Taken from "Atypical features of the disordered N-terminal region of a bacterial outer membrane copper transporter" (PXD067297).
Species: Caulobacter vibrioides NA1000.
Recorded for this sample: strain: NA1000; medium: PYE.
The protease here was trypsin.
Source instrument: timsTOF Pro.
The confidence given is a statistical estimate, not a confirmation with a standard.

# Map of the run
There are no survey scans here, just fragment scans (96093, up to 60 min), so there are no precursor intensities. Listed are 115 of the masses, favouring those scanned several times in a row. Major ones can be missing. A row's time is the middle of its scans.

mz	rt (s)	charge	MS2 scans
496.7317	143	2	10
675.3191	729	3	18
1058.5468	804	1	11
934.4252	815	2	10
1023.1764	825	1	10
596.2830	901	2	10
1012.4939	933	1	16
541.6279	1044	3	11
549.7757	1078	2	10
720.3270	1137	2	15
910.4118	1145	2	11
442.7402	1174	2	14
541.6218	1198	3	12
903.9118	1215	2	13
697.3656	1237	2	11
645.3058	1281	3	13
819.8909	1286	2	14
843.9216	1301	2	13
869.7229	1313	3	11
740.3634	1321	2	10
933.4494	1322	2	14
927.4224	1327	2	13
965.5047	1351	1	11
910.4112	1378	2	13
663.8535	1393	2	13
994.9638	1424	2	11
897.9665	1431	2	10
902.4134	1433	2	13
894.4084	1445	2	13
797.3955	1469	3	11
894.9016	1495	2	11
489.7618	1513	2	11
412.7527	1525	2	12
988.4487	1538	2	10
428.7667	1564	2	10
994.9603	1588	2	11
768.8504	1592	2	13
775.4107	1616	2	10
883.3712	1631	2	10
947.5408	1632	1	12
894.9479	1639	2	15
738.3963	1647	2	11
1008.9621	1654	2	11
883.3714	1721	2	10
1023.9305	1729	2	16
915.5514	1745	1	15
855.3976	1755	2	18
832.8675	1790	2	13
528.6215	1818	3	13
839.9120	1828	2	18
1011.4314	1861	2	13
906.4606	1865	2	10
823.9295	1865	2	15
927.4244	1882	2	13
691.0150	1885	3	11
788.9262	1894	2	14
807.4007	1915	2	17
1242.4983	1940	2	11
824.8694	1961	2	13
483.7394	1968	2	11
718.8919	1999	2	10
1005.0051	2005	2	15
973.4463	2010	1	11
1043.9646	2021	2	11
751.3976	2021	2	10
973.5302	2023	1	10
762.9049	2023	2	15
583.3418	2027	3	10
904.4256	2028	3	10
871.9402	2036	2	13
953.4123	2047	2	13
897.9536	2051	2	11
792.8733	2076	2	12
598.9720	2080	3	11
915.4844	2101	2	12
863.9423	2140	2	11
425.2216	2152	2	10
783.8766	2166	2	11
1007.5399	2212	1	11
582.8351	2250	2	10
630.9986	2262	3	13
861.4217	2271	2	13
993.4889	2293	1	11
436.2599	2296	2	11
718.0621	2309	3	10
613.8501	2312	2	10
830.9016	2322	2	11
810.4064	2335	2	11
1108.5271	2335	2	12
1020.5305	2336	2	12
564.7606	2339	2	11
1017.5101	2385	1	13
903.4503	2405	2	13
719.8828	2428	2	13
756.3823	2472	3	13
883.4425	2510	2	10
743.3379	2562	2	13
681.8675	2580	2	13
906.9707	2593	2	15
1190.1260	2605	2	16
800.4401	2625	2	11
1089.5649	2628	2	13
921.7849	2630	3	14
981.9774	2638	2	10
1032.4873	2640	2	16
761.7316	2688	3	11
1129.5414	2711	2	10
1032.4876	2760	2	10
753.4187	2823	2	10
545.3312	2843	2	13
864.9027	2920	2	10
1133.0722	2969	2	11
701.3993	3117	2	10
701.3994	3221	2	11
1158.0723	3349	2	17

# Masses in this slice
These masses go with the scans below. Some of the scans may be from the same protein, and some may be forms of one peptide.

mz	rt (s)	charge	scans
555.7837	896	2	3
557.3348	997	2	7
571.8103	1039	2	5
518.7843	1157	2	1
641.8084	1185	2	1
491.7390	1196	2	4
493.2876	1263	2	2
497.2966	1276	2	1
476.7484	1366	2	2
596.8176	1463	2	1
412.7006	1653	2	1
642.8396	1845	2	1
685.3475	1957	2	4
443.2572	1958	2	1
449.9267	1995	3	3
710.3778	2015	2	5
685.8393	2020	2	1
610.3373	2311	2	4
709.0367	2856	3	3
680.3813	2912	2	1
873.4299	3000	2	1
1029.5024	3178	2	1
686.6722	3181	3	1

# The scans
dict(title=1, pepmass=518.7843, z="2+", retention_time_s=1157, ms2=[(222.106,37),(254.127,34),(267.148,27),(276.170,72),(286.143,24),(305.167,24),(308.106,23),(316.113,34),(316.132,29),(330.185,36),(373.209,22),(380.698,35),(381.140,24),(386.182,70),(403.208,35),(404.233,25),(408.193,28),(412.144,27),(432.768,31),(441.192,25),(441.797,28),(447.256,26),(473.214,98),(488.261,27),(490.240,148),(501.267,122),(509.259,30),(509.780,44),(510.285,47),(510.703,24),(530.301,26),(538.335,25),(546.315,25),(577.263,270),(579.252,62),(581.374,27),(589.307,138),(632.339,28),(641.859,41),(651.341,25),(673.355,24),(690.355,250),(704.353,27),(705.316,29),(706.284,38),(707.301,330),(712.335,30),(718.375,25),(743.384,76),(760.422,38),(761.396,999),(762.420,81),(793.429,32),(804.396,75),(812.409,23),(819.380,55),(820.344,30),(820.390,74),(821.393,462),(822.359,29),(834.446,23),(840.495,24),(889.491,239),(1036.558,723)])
Best candidate: FKATVSPMR
P(correct): 99%
Peaks accounted for: y7 (761.396), precursor (1036.558), y6 (690.355), y8 (889.491), y4 (490.240), y5 (589.307), y4-NH3 (473.214), y7-H2O (743.384), b2 (276.170), y3-NH3 (386.182), precursor-H2O++ M+1 (510.285), precursor-H2O++ (509.780), b3-NH3 (330.185), y3 (403.208), SPM internal (316.132), b5-NH3 (530.301)

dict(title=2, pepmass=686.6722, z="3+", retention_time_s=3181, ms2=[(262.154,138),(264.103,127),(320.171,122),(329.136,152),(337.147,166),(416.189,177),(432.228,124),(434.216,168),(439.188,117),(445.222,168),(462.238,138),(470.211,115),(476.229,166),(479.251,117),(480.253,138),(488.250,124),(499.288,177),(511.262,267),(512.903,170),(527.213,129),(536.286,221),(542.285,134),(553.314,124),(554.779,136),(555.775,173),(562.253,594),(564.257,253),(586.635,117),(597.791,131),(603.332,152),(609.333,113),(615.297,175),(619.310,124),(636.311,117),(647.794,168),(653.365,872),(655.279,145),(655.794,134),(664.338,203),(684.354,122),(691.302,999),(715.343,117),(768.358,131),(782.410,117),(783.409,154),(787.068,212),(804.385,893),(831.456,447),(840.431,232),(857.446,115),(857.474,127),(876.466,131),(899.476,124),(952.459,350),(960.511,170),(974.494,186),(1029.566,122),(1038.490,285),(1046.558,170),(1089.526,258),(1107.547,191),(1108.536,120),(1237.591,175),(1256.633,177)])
Best candidate: TPNALGVFGYSFLEENGSR
P(correct): 90%
Peaks accounted for: y6 (691.302), y7 (804.385), b7 (653.365), y5 (562.253), y9 (1038.490), b11-H2O (1089.526), b9-NH3 (840.431), b6-H2O (536.286), b11 (1107.547), y4-NH3 (416.189), b12-NH3 (1237.591), y6-H2O++ (337.147), y8++ (476.229), b8-NH3 (783.409), y2 (262.154), b5-NH3 (480.253), b8-H2O (782.410), b9 (857.446)

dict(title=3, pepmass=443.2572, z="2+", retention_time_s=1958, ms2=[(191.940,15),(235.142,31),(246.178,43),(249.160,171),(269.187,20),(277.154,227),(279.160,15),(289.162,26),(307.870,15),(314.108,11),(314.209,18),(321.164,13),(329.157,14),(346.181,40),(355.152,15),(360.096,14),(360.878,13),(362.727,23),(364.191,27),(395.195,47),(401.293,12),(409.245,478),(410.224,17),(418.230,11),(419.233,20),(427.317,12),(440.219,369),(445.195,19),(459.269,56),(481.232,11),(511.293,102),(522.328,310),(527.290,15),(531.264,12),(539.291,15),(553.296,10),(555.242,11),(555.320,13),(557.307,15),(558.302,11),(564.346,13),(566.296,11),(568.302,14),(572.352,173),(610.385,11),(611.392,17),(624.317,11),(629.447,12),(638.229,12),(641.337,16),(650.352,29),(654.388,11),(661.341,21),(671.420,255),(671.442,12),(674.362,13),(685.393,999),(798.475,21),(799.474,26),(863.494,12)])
Best candidate: SLYIYVK
P(correct): 99%
Peaks accounted for: y5 (685.393), y3 (409.245), YIY internal (440.219), y4 (522.328), LY internal (277.154), LY-CO internal (249.160), y2 (246.178), b3 (364.191), y6 (798.475)
Probable second peptide in the scan: TLVLLNGR (2+), giving b3 (314.209), y3 (346.181), y4 (459.269), y5 (572.352), y6 (671.420)

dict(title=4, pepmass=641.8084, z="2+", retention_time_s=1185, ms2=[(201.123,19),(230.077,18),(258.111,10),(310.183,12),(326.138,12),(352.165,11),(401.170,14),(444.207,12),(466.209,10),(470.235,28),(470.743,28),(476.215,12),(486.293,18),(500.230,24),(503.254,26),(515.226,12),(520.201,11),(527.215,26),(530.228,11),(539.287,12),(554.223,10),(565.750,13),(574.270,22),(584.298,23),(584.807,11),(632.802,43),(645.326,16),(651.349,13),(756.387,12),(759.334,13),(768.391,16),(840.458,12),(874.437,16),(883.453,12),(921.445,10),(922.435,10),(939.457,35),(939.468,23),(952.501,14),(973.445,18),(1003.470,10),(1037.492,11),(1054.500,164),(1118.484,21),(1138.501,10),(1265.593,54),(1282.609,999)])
Best candidate: DLDGNKLC[Carbamidomethyl]GYK
P(correct): 99%
Peaks accounted for: precursor (1282.609), y9 (1054.500), precursor-H2O++ (632.802), y8++ (470.235), y8 (939.468), y10++ (584.298), b10-H2O (1118.484), a2 (201.123), b9 (973.445), b4 (401.170), b3-H2O (326.138), b7 (756.387), y9-NH3 (1037.492), y8-NH3 (922.435)

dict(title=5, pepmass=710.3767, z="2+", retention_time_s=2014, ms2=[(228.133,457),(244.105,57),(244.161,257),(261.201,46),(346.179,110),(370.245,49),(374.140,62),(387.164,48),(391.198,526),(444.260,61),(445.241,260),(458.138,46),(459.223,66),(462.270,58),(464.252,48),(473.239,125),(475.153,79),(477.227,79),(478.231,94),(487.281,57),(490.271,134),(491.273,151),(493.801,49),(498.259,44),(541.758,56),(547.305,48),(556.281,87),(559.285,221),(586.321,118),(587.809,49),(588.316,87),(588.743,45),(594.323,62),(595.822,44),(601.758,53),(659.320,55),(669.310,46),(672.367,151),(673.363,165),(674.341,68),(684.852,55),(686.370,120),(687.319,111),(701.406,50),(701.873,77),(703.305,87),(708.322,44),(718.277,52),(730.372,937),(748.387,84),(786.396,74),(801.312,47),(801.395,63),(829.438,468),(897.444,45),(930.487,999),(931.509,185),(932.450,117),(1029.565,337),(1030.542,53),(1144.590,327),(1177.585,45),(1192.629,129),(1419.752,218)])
Best candidate: LNYVTVGSNDLPK
P(correct): 99%
Peaks accounted for: y9 (930.487), y7 (730.372), b3 (391.198), y8 (829.438), b2 (228.133), y10 (1029.565), y2 (244.161), precursor (1419.752), y6 (673.363), b6-H2O (672.367), b4 (490.271), y11 (1192.629), b4-NH3 (473.239), y5 (586.321), NYVT internal (478.231), precursor-NH3++ (701.873), a4 (462.270), y11-H2O++ (587.809)

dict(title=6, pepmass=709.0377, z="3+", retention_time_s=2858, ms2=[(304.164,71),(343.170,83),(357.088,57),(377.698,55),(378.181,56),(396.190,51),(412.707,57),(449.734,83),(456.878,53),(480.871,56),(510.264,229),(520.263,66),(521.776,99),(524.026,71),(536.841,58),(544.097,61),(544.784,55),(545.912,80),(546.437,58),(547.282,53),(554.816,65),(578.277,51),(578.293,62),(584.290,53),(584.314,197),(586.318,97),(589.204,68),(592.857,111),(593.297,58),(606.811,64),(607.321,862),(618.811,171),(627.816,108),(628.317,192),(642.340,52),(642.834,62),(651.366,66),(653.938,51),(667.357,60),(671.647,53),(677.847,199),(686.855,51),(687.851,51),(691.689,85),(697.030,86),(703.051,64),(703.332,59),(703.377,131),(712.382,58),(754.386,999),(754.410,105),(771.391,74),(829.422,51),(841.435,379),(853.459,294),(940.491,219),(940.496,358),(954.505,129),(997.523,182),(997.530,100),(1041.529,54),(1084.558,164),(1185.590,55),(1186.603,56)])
Best candidate: ARDQIWAVGSSTVFPFSTR
P(correct): 90%
Peaks accounted for: y6 (754.386), y5 (607.321), b7 (841.435), b8 (940.496), y7 (853.459), y4 (510.264), b13-NH3++ (677.847), b5 (584.314), b9 (997.523), b10 (1084.558), y8 (954.505), b12-H2O++ (627.816), b3 (343.170), y14++ (771.391), y5++ (304.164), y12++ (642.834), y11++ (593.297), b7-NH3++ (412.707), y11 M+1 (1186.603), y6++ (377.698), y11 (1185.590), y9 (1041.529), y11-H2O++ (584.290)

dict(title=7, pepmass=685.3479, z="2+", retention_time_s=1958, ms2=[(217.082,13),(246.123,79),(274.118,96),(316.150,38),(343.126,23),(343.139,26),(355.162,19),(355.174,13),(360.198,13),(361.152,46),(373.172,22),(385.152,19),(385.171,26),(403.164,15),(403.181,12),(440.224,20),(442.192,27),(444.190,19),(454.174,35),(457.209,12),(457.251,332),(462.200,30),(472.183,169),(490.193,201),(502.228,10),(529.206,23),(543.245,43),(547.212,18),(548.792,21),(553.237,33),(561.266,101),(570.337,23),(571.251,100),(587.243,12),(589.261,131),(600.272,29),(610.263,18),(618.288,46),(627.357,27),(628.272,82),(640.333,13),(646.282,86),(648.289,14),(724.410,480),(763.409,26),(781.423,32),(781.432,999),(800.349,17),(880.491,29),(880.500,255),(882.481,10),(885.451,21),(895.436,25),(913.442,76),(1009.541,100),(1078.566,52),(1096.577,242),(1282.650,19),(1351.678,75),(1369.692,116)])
Best candidate: SWSEVGPGLPNAR
P(correct): 99%
Peaks accounted for: y8 (781.432), y7 (724.410), y4 (457.251), y9 (880.500), y11 (1096.577), b4 (490.193), b4-H2O (472.183), b5 (589.261), precursor (1369.692), a5 (561.266), y10 (1009.541), b5-H2O (571.251), b2 (274.118), b6 (646.282), b6-H2O (628.272), a2 (246.123), b9 (913.442), y11-H2O (1078.566), b3 (361.152), a6 (618.288), SEV internal (316.150), a4 (462.200), y6 (627.357), b3-H2O (343.139), b9-H2O (895.436), y5 (570.337), SEVG internal (373.172), a9 (885.451), y11++ (548.792), y4-NH3 (440.224), WSE-H2O internal (385.152), y12 (1282.650), b8 (800.349), WSE internal (403.164), SE internal (217.082), y3 (360.198), WSEV internal (502.228)

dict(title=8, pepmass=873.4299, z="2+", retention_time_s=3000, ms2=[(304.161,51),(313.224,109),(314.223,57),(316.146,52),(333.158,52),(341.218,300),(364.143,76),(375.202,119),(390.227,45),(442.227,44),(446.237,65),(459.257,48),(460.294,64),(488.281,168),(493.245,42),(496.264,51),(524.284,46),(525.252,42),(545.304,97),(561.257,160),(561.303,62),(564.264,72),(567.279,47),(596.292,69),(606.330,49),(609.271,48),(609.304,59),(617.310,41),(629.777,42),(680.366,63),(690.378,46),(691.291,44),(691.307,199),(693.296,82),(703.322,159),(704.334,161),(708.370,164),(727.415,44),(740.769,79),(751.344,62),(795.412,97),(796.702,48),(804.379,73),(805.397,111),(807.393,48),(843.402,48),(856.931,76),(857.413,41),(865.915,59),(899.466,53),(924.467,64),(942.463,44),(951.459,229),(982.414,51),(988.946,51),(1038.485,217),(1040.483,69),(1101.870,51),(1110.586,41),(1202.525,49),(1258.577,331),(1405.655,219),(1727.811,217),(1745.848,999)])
Relative to scan 2, this peptide measures about 312.15 Da lighter. Recurring here: scan 2's y6, y7 and y9. Moved by the same mass: scan 2's b7 to 341.218 (b4 here), b9 to 545.304 (b6 here), b11 to 795.412 (b8 here).
Best candidate: ALGVFGYSFLEENGSR
P(correct): 90%
Peaks accounted for: precursor (1745.848), y11 (1258.577), b4 (341.218), y8 (951.459), y12 (1405.655), y9 (1038.485), y6 (691.307), b5 (488.281), b7 (708.370), y12++ (703.322), a4 (313.224), b6 (545.304), b8 (795.412), y7 (804.379), a5 (460.294), b9-H2O (924.467), b9 (942.463), y11++ (629.777)

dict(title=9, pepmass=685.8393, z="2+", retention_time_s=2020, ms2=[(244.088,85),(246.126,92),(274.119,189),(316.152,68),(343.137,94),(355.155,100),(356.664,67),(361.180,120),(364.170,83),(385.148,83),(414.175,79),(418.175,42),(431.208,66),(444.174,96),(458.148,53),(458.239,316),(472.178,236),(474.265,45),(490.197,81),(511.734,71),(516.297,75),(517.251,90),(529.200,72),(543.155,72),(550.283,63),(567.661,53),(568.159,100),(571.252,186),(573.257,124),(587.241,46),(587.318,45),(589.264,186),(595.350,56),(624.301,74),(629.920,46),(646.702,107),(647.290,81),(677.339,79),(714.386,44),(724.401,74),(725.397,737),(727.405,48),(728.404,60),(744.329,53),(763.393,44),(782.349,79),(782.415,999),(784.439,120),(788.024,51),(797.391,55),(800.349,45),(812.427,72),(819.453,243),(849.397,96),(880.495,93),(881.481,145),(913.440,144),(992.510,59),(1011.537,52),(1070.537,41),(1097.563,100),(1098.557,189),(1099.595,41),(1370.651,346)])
Compared with scan 7, the neutral mass is about 0.98 Da heavier. Shared peaks include that scan's b2, b4, b5, b8 and b9. Shifted by that mass: that scan's y3 to 361.180, y4 to 458.239, y7 to 725.397, y8 to 782.415, y9 to 881.481.
Best candidate: SWSEVGPGLPN[Deamidated]AR
P(correct): 90%
Peaks accounted for: y8 (782.415), y7 (725.397), y4 (458.239), b4-H2O (472.178), b2 (274.119), b5-H2O (571.252), b5 (589.264), y9 (881.481), b9 (913.440), y3 (361.180), y11 (1097.563), b3-H2O (343.137), a2 (246.126), b4 (490.197), precursor-NH3++ (677.339), b8-H2O (782.349), SEV internal (316.152), y10-H2O (992.510), b8 (800.349)

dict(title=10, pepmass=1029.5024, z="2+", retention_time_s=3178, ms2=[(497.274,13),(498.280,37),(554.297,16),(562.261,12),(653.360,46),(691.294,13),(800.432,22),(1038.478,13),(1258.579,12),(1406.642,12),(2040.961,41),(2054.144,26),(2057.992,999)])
Same neutral mass as scan 2, at another charge and at about the same time. Recurring here: that scan's b7, y5, y6 and y9.
Best candidate: TPNALGVFGYSFLEENGSR
P(correct): 90%
Peaks accounted for: precursor (2057.992), b7 (653.360), b8 (800.432), b6 (554.297), b5 (497.274), y9 (1038.478), y6 (691.294), y5 (562.261), y11 (1258.579)

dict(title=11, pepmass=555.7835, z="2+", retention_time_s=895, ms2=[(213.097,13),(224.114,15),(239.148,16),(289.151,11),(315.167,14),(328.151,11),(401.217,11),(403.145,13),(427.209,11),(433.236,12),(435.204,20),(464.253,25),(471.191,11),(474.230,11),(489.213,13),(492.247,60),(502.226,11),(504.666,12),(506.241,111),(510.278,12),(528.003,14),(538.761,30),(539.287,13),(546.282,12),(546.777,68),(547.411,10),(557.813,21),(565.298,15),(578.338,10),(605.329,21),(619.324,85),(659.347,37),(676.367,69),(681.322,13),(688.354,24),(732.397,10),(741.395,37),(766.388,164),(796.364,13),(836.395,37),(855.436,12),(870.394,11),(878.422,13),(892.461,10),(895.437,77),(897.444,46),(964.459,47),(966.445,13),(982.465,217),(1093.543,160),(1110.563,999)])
Best candidate: KSEFLAC[Carbamidomethyl]QK
P(correct): 99%
Peaks accounted for: precursor (1110.563), y8 (982.465), y6 (766.388), y4 (506.241), y5 (619.324), y7 (895.437), b6 (676.367), precursor-H2O++ (546.777), b4 (492.247), b8 (964.459), b6-NH3 (659.347), b7 (836.395), a4 (464.253), b5 (605.329), y3 (435.204), y4-NH3 (489.213), y7-NH3 (878.422), b3-NH3 (328.151), b4-H2O (474.230)

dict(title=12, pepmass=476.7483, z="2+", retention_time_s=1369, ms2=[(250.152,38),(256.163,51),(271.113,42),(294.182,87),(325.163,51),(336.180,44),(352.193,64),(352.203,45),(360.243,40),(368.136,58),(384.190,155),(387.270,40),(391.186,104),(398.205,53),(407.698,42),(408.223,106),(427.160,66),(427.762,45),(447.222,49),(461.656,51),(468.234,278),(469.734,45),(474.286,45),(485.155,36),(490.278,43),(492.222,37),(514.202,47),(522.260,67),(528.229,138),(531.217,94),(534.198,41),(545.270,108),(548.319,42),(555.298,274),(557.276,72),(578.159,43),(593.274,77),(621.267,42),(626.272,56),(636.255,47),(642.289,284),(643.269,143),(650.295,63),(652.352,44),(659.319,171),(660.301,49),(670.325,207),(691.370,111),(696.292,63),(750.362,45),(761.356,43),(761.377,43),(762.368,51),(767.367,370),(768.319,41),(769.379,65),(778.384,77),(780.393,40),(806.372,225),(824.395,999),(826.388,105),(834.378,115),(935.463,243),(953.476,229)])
Best candidate: KGPDFNFK
P(correct): 99%
Peaks accounted for: y7 (824.395), y6 (767.367), b6-NH3 (642.289), precursor-NH3++ (468.234), y4 (555.298), b7 (806.372), y5 (670.325), b6 (659.319), y6++ (384.190), b5 (545.270), y3 (408.223), y2 (294.182), a7 (778.384), b4 (398.205), PDFNF internal (621.267)

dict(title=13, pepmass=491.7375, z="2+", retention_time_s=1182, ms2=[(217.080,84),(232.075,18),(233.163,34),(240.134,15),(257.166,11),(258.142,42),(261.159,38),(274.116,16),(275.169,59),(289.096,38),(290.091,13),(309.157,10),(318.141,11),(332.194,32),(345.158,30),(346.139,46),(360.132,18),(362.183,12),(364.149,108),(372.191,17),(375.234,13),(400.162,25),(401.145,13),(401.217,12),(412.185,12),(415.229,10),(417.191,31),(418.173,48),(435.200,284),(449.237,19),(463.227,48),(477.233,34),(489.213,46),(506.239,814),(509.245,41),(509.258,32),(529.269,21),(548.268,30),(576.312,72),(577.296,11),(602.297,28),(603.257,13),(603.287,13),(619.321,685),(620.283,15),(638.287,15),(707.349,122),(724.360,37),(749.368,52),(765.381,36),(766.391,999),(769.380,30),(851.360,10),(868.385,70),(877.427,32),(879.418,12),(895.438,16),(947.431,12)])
Relative to scan 11, this peptide measures about 128.09 Da lighter. The peaks in common include that scan's y3, y4, y5, y6 and y7. Moved by the same mass: that scan's b4 to 364.149 (b3 here), b5 to 477.233 (b4 here), b6 to 548.268 (b5 here).
Best candidate: SEFLAC[Carbamidomethyl]QK
P(correct): 99%
Peaks accounted for: y6 (766.391), y4 (506.239), y5 (619.321), y3 (435.200), b3 (364.149), b2 (217.080), y2 (275.169), y6-NH3 (749.368), y3-NH3 (418.173), b3-H2O (346.139), y4-NH3 (489.213), y2-NH3 (258.142), FL internal (261.159), C[Carbamidomethyl]Q internal (289.096), b4 (477.233), FL-CO internal (233.163), y7-H2O (877.427), FLA internal (332.194), y3-H2O (417.191), LAC[Carbamidomethyl] internal (345.158), b5 (548.268), y5-NH3 (602.297), a4 (449.237), AC[Carbamidomethyl]Q internal (360.132), AC[Carbamidomethyl] internal (232.075), y7 (895.438)

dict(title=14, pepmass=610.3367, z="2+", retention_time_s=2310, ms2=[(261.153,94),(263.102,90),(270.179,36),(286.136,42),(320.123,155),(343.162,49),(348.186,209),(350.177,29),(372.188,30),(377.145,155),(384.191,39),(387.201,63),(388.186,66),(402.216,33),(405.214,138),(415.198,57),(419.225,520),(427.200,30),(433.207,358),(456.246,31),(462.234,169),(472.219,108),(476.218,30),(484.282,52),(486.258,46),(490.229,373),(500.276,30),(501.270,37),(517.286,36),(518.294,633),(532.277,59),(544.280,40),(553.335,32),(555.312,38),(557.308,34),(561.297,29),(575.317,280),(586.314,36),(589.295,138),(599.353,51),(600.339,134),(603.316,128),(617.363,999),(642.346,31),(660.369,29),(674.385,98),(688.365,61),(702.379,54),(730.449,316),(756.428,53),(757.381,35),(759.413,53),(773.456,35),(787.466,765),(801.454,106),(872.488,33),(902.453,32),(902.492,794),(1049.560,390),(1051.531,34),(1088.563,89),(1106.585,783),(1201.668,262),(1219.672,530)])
Best candidate: IGFDGIVVASNK
P(correct): 99%
Peaks accounted for: y6 (617.363), y9 (902.492), y11 (1106.585), y8 (787.466), y5 (518.294), precursor (1219.672), y4 (419.225), y10 (1049.560), b5 (490.229), b4 (433.207), y7 (730.449), a6 (575.317), y3 (348.186), a5 (462.234), GFDG internal (377.145), GFD internal (320.123), a4 (405.214), y6-NH3 (600.339), b6 (603.316), b5-H2O (472.219), b8 (801.454), a7 (674.385), y2 (261.153), FD internal (263.102), y11-H2O (1088.563), b4-H2O (415.198), b7 (702.379), y6-H2O (599.353), y5-NH3 (501.270), GIV internal (270.179), a8 (773.456), b9 (872.488), y5-H2O (500.276), VASN internal (372.188)

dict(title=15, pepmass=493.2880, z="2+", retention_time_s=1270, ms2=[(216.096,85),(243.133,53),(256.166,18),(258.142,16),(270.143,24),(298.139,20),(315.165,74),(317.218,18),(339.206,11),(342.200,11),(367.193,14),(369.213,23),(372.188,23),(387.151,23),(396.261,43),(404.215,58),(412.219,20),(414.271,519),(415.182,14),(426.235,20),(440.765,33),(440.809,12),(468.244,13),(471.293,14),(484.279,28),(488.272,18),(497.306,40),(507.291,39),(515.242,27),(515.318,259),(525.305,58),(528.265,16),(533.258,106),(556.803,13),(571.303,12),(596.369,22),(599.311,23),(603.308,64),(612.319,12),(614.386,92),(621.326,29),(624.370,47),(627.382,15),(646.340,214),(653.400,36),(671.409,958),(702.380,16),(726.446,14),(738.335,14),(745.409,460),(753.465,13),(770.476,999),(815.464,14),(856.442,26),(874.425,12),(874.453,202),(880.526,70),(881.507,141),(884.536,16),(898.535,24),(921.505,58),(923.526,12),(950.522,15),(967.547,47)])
Best candidate: SQVGVTPGLK
P(correct): 99%
Peaks accounted for: y8 (770.476), y7 (671.409), y4 (414.271), y5 (515.318), y9-NH3 (881.507), y6 (614.386), b2 (216.096), b3 (315.165), y9-H2O (880.526), y4-H2O (396.261), y5-H2O (497.306), y7-H2O (653.400), y9-H2O++ (440.765), precursor-H2O++ (484.279), y9 (898.535), b4 (372.188), TPGL internal (369.213), b3-NH3 (298.139), y3 (317.218), VGV internal (256.166)
Probable second peptide in the scan: IEVIEGEAK (2+), giving b2 (243.133), b3 (342.200), y4 (404.215), y5 (533.258), y6 (646.340), y7 (745.409), y8 (874.453)

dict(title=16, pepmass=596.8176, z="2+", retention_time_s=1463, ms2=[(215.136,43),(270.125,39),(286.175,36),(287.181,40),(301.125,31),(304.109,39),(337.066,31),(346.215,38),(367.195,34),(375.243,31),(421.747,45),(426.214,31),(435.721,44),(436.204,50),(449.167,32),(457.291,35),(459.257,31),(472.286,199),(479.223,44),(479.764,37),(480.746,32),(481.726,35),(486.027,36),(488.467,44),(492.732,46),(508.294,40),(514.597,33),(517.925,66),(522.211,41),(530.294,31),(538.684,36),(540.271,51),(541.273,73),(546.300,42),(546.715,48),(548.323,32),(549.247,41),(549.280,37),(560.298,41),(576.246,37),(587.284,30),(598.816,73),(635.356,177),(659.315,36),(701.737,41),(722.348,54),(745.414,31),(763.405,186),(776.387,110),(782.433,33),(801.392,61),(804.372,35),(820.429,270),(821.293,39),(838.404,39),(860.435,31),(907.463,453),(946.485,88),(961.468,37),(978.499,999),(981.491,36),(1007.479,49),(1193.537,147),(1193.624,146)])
Best candidate: TIASGQYPLSR
P(correct): 99%
Peaks accounted for: y9 (978.499), y8 (907.463), y7 (820.429), y4 (472.286), y6 (763.405), y5 (635.356), b6-H2O (540.271), b2 (215.136), y10++ (546.300), y9-NH3 (961.468), b3 (286.175), y9-H2O++ (480.746)

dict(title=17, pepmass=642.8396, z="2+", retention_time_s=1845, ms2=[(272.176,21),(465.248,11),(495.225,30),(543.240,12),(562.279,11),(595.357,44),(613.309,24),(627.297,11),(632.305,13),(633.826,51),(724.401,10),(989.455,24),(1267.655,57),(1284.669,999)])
Best candidate: RPILDEWAER
P(correct): 60%
Other possibilities: something else - 40%
Peaks accounted for: precursor (1284.669), precursor-H2O++ (633.826), b5 (595.357), b6 (724.401)

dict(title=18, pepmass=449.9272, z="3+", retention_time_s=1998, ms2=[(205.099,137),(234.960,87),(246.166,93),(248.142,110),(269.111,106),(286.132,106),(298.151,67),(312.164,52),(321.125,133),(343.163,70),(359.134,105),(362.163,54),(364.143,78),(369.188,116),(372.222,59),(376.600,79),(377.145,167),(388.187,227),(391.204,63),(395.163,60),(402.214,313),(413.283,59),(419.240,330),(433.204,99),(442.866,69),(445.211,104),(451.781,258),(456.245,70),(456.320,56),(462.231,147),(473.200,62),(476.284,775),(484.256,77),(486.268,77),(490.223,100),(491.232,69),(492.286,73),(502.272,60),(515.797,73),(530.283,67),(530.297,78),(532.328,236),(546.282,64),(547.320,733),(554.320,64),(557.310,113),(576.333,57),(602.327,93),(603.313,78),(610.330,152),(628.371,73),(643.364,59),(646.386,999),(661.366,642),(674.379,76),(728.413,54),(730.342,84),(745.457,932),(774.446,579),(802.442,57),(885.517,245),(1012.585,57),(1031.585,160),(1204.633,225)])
Compared with scan 14, the neutral mass is about 128.10 Da heavier. The peaks in common include that scan's b4, b5 and b6. Moved by the same mass: that scan's y3 to 476.284 (y4 here), y4 to 547.320 (y5 here), y5 to 646.386 (y6 here), y6 to 745.457 (y7 here).
Best candidate: IGFDGIVVASNKK
P(correct): 99%
Peaks accounted for: y6 (646.386), y7 (745.457), y4 (476.284), y5 (547.320), GFDG internal (377.145), a5 (462.231), b5 (490.223), b4 (433.204), y5-NH3 (530.297), b6 (603.313), y10++ (515.797), y6-H2O (628.371), y3-NH3 (372.222), y10-H2O (1012.585)

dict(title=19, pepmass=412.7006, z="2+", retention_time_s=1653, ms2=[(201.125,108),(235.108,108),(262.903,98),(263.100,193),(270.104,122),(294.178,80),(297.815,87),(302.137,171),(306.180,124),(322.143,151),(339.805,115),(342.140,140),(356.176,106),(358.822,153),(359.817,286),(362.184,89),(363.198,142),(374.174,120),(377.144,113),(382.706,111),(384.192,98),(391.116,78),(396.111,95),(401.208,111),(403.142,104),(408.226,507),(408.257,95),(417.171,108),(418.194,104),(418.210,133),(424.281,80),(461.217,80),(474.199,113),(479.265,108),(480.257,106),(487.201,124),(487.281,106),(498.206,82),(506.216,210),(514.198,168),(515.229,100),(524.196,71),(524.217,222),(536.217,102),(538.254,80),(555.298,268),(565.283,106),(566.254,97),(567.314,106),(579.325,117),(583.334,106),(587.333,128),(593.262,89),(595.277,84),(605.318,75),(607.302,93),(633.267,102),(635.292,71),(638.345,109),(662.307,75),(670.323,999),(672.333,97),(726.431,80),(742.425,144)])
Compared with scan 12, this peptide measures about 128.10 Da lighter. Recurring here: scan 12's y2, y3, y4, y5 and y6++. Moved by the same mass: that scan's b4 to 270.104 (b3 here), b5 to 417.171 (b4 here).
Best candidate: GPDFNFK
P(correct): 95%
Peaks accounted for: y5 (670.323), y3 (408.226), y4 (555.298), DFNF internal (524.217), b5-NH3 (514.198), b3 (270.104), DFN internal (377.144), PDFN internal (474.199), b4 (417.171), y6++ (384.192), y2 (294.178)

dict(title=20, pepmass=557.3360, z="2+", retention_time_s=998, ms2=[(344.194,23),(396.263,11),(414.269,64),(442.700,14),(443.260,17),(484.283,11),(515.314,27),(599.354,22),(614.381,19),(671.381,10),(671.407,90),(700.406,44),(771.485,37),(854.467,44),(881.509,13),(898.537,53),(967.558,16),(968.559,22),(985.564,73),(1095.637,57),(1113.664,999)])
Relative to scan 15, this peptide measures about 128.10 Da heavier. The peaks in common include scan 15's y4, y5, y6, y7 and y9. Shifted by that mass: that scan's b2 to 344.194 (b3 here), b3 to 443.260 (b4 here).
Best candidate: KSQVGVTPGLK
P(correct): 99%
Peaks accounted for: precursor (1113.664), y7 (671.407), y10 (985.564), y4 (414.269), y9 (898.537), b7 (700.406), b9 (854.467), y5 (515.314), b3 (344.194), b6 (599.354), y10-NH3 (968.559), y6 (614.381), b4 (443.260), b10 (967.558), y9-NH3 (881.509), b10++ (484.283)

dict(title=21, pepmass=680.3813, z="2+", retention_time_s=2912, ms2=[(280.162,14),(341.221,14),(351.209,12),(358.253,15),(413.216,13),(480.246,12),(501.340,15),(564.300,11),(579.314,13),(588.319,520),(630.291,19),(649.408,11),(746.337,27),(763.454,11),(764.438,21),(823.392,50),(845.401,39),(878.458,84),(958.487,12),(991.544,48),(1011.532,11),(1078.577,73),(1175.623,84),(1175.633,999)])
Best candidate: LAPSLDDFAVLAK
P(correct): 90%
Peaks accounted for: y11 (1175.633), y11++ (588.319), y8 (878.458), y10 (1078.577), y9 (991.544), y5 (501.340), b6-H2O (579.314)

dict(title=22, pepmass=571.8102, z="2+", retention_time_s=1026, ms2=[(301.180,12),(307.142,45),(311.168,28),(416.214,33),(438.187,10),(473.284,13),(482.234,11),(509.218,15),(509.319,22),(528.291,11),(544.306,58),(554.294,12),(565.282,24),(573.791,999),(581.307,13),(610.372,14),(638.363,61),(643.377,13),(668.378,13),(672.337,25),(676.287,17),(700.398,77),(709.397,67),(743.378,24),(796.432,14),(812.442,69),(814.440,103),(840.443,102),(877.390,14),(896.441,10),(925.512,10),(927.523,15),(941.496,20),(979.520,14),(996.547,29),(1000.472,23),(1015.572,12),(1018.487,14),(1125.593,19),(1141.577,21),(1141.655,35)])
Best candidate: GASINGVKPTAQ
P(correct): 99%
Peaks accounted for: y8 (814.440), y7 (700.398), b8-H2O (709.397), y5 (544.306), y4 (416.214), b11 (996.547), b4-H2O (311.168), y9 (927.523), b11-NH3 (979.520), y8-H2O (796.432), y6 (643.377), b7-H2O (581.307), b6-H2O (482.234), b10 (925.512)

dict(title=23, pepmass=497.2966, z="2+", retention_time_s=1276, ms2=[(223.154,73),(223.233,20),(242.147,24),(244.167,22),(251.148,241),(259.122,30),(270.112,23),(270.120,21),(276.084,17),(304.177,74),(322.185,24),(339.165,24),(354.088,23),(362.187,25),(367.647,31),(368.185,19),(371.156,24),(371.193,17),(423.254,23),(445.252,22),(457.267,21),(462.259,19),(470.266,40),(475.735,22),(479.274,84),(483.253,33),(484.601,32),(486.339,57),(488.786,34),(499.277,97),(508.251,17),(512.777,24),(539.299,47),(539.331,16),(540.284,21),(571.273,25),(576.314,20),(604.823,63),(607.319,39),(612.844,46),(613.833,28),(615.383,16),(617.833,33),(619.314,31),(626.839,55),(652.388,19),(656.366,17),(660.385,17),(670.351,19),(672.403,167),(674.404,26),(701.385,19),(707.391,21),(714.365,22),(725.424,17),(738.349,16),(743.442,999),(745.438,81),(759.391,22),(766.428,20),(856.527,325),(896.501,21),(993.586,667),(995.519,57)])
Best candidate: HLAGEVVIR
P(correct): 99%
Peaks accounted for: y7 (743.442), precursor (993.586), y8 (856.527), b2 (251.148), y6 (672.403), b3-H2O (304.177), a2 (223.154), y4 (486.339), b6 (607.319), precursor-NH3++ (488.786), b3 (322.185), LAG internal (242.147), LAGE internal (371.193), b5 (508.251), y7-H2O (725.424), y5 (615.383)

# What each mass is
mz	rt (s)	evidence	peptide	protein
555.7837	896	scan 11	KSEFLAC[Carbamidomethyl]QK	Phosphate-binding protein (A0A0H3C9T4)
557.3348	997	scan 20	KSQVGVTPGLK	Phosphate-binding protein (A0A0H3C9T4)
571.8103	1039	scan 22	GASINGVKPTAQ	Phosphate-binding protein (A0A0H3C9T4)
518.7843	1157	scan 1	FKATVSPMR	Phosphate-binding protein (A0A0H3C9T4)
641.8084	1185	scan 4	DLDGNKLC[Carbamidomethyl]GYK	Glyoxalase family protein (A0A0H3C5B2)
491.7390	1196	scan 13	SEFLAC[Carbamidomethyl]QK	Phosphate-binding protein (A0A0H3C9T4)
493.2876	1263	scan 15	SQVGVTPGLK	Phosphate-binding protein (A0A0H3C9T4)
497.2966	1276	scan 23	HLAGEVVIR	Acetylglutamate kinase (A0A0H3CCM0)
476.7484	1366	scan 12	KGPDFNFK	Phosphate-binding protein (A0A0H3C9T4)
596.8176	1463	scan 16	TIASGQYPLSR	Phosphate-binding protein (A0A0H3C9T4)
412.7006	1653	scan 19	GPDFNFK	Phosphate-binding protein (A0A0H3C9T4)
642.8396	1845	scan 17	RPILDEWAER (uncertain)	Acetylglutamate kinase (A0A0H3CCM0), if the peptide is right
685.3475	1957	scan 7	SWSEVGPGLPNAR	Phosphate-binding protein (A0A0H3C9T4)
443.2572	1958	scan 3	SLYIYVK	Phosphate-binding protein (A0A0H3C9T4)
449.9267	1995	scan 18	IGFDGIVVASNKK	Phosphate-binding protein (A0A0H3C9T4)
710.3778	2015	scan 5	LNYVTVGSNDLPK	Glyoxalase family protein (A0A0H3C5B2)
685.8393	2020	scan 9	SWSEVGPGLPN[Deamidated]AR	Phosphate-binding protein (A0A0H3C9T4)
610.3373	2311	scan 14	IGFDGIVVASNK	Phosphate-binding protein (A0A0H3C9T4)
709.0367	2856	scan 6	ARDQIWAVGSSTVFPFSTR	Phosphate-binding protein (A0A0H3C9T4)
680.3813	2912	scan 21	LAPSLDDFAVLAK	Acetylglutamate kinase (A0A0H3CCM0)
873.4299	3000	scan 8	ALGVFGYSFLEENGSR	Phosphate-binding protein (A0A0H3C9T4)
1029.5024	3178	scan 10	TPNALGVFGYSFLEENGSR	Phosphate-binding protein (A0A0H3C9T4)
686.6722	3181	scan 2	TPNALGVFGYSFLEENGSR	Phosphate-binding protein (A0A0H3C9T4)

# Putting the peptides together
- Scans 1, 2, 3, 6, 7, 8, 9, 10, 11, 12, 13, 14, 15, 16, 18, 19, 20 and 22: 16 peptides of Phosphate-binding protein (CCNA_01583, A0A0H3C9T4). These scans cover residues 23-41, 89-97, 108-127, 152-164, 206-214, 236-254 and 257-297 of its 346 residues.
- Scans 4 and 5: 2 peptides of Glyoxalase family protein (CCNA_00157, A0A0H3C5B2). These scans cover residues 4-16 and 111-121 of its 123 residues.
- Scans 21 and 23: 2 peptides of Acetylglutamate kinase (CCNA_03597, A0A0H3CCM0). These scans cover residues 7-19 and 31-39 of its 133 residues. Scan 17 may belong here too.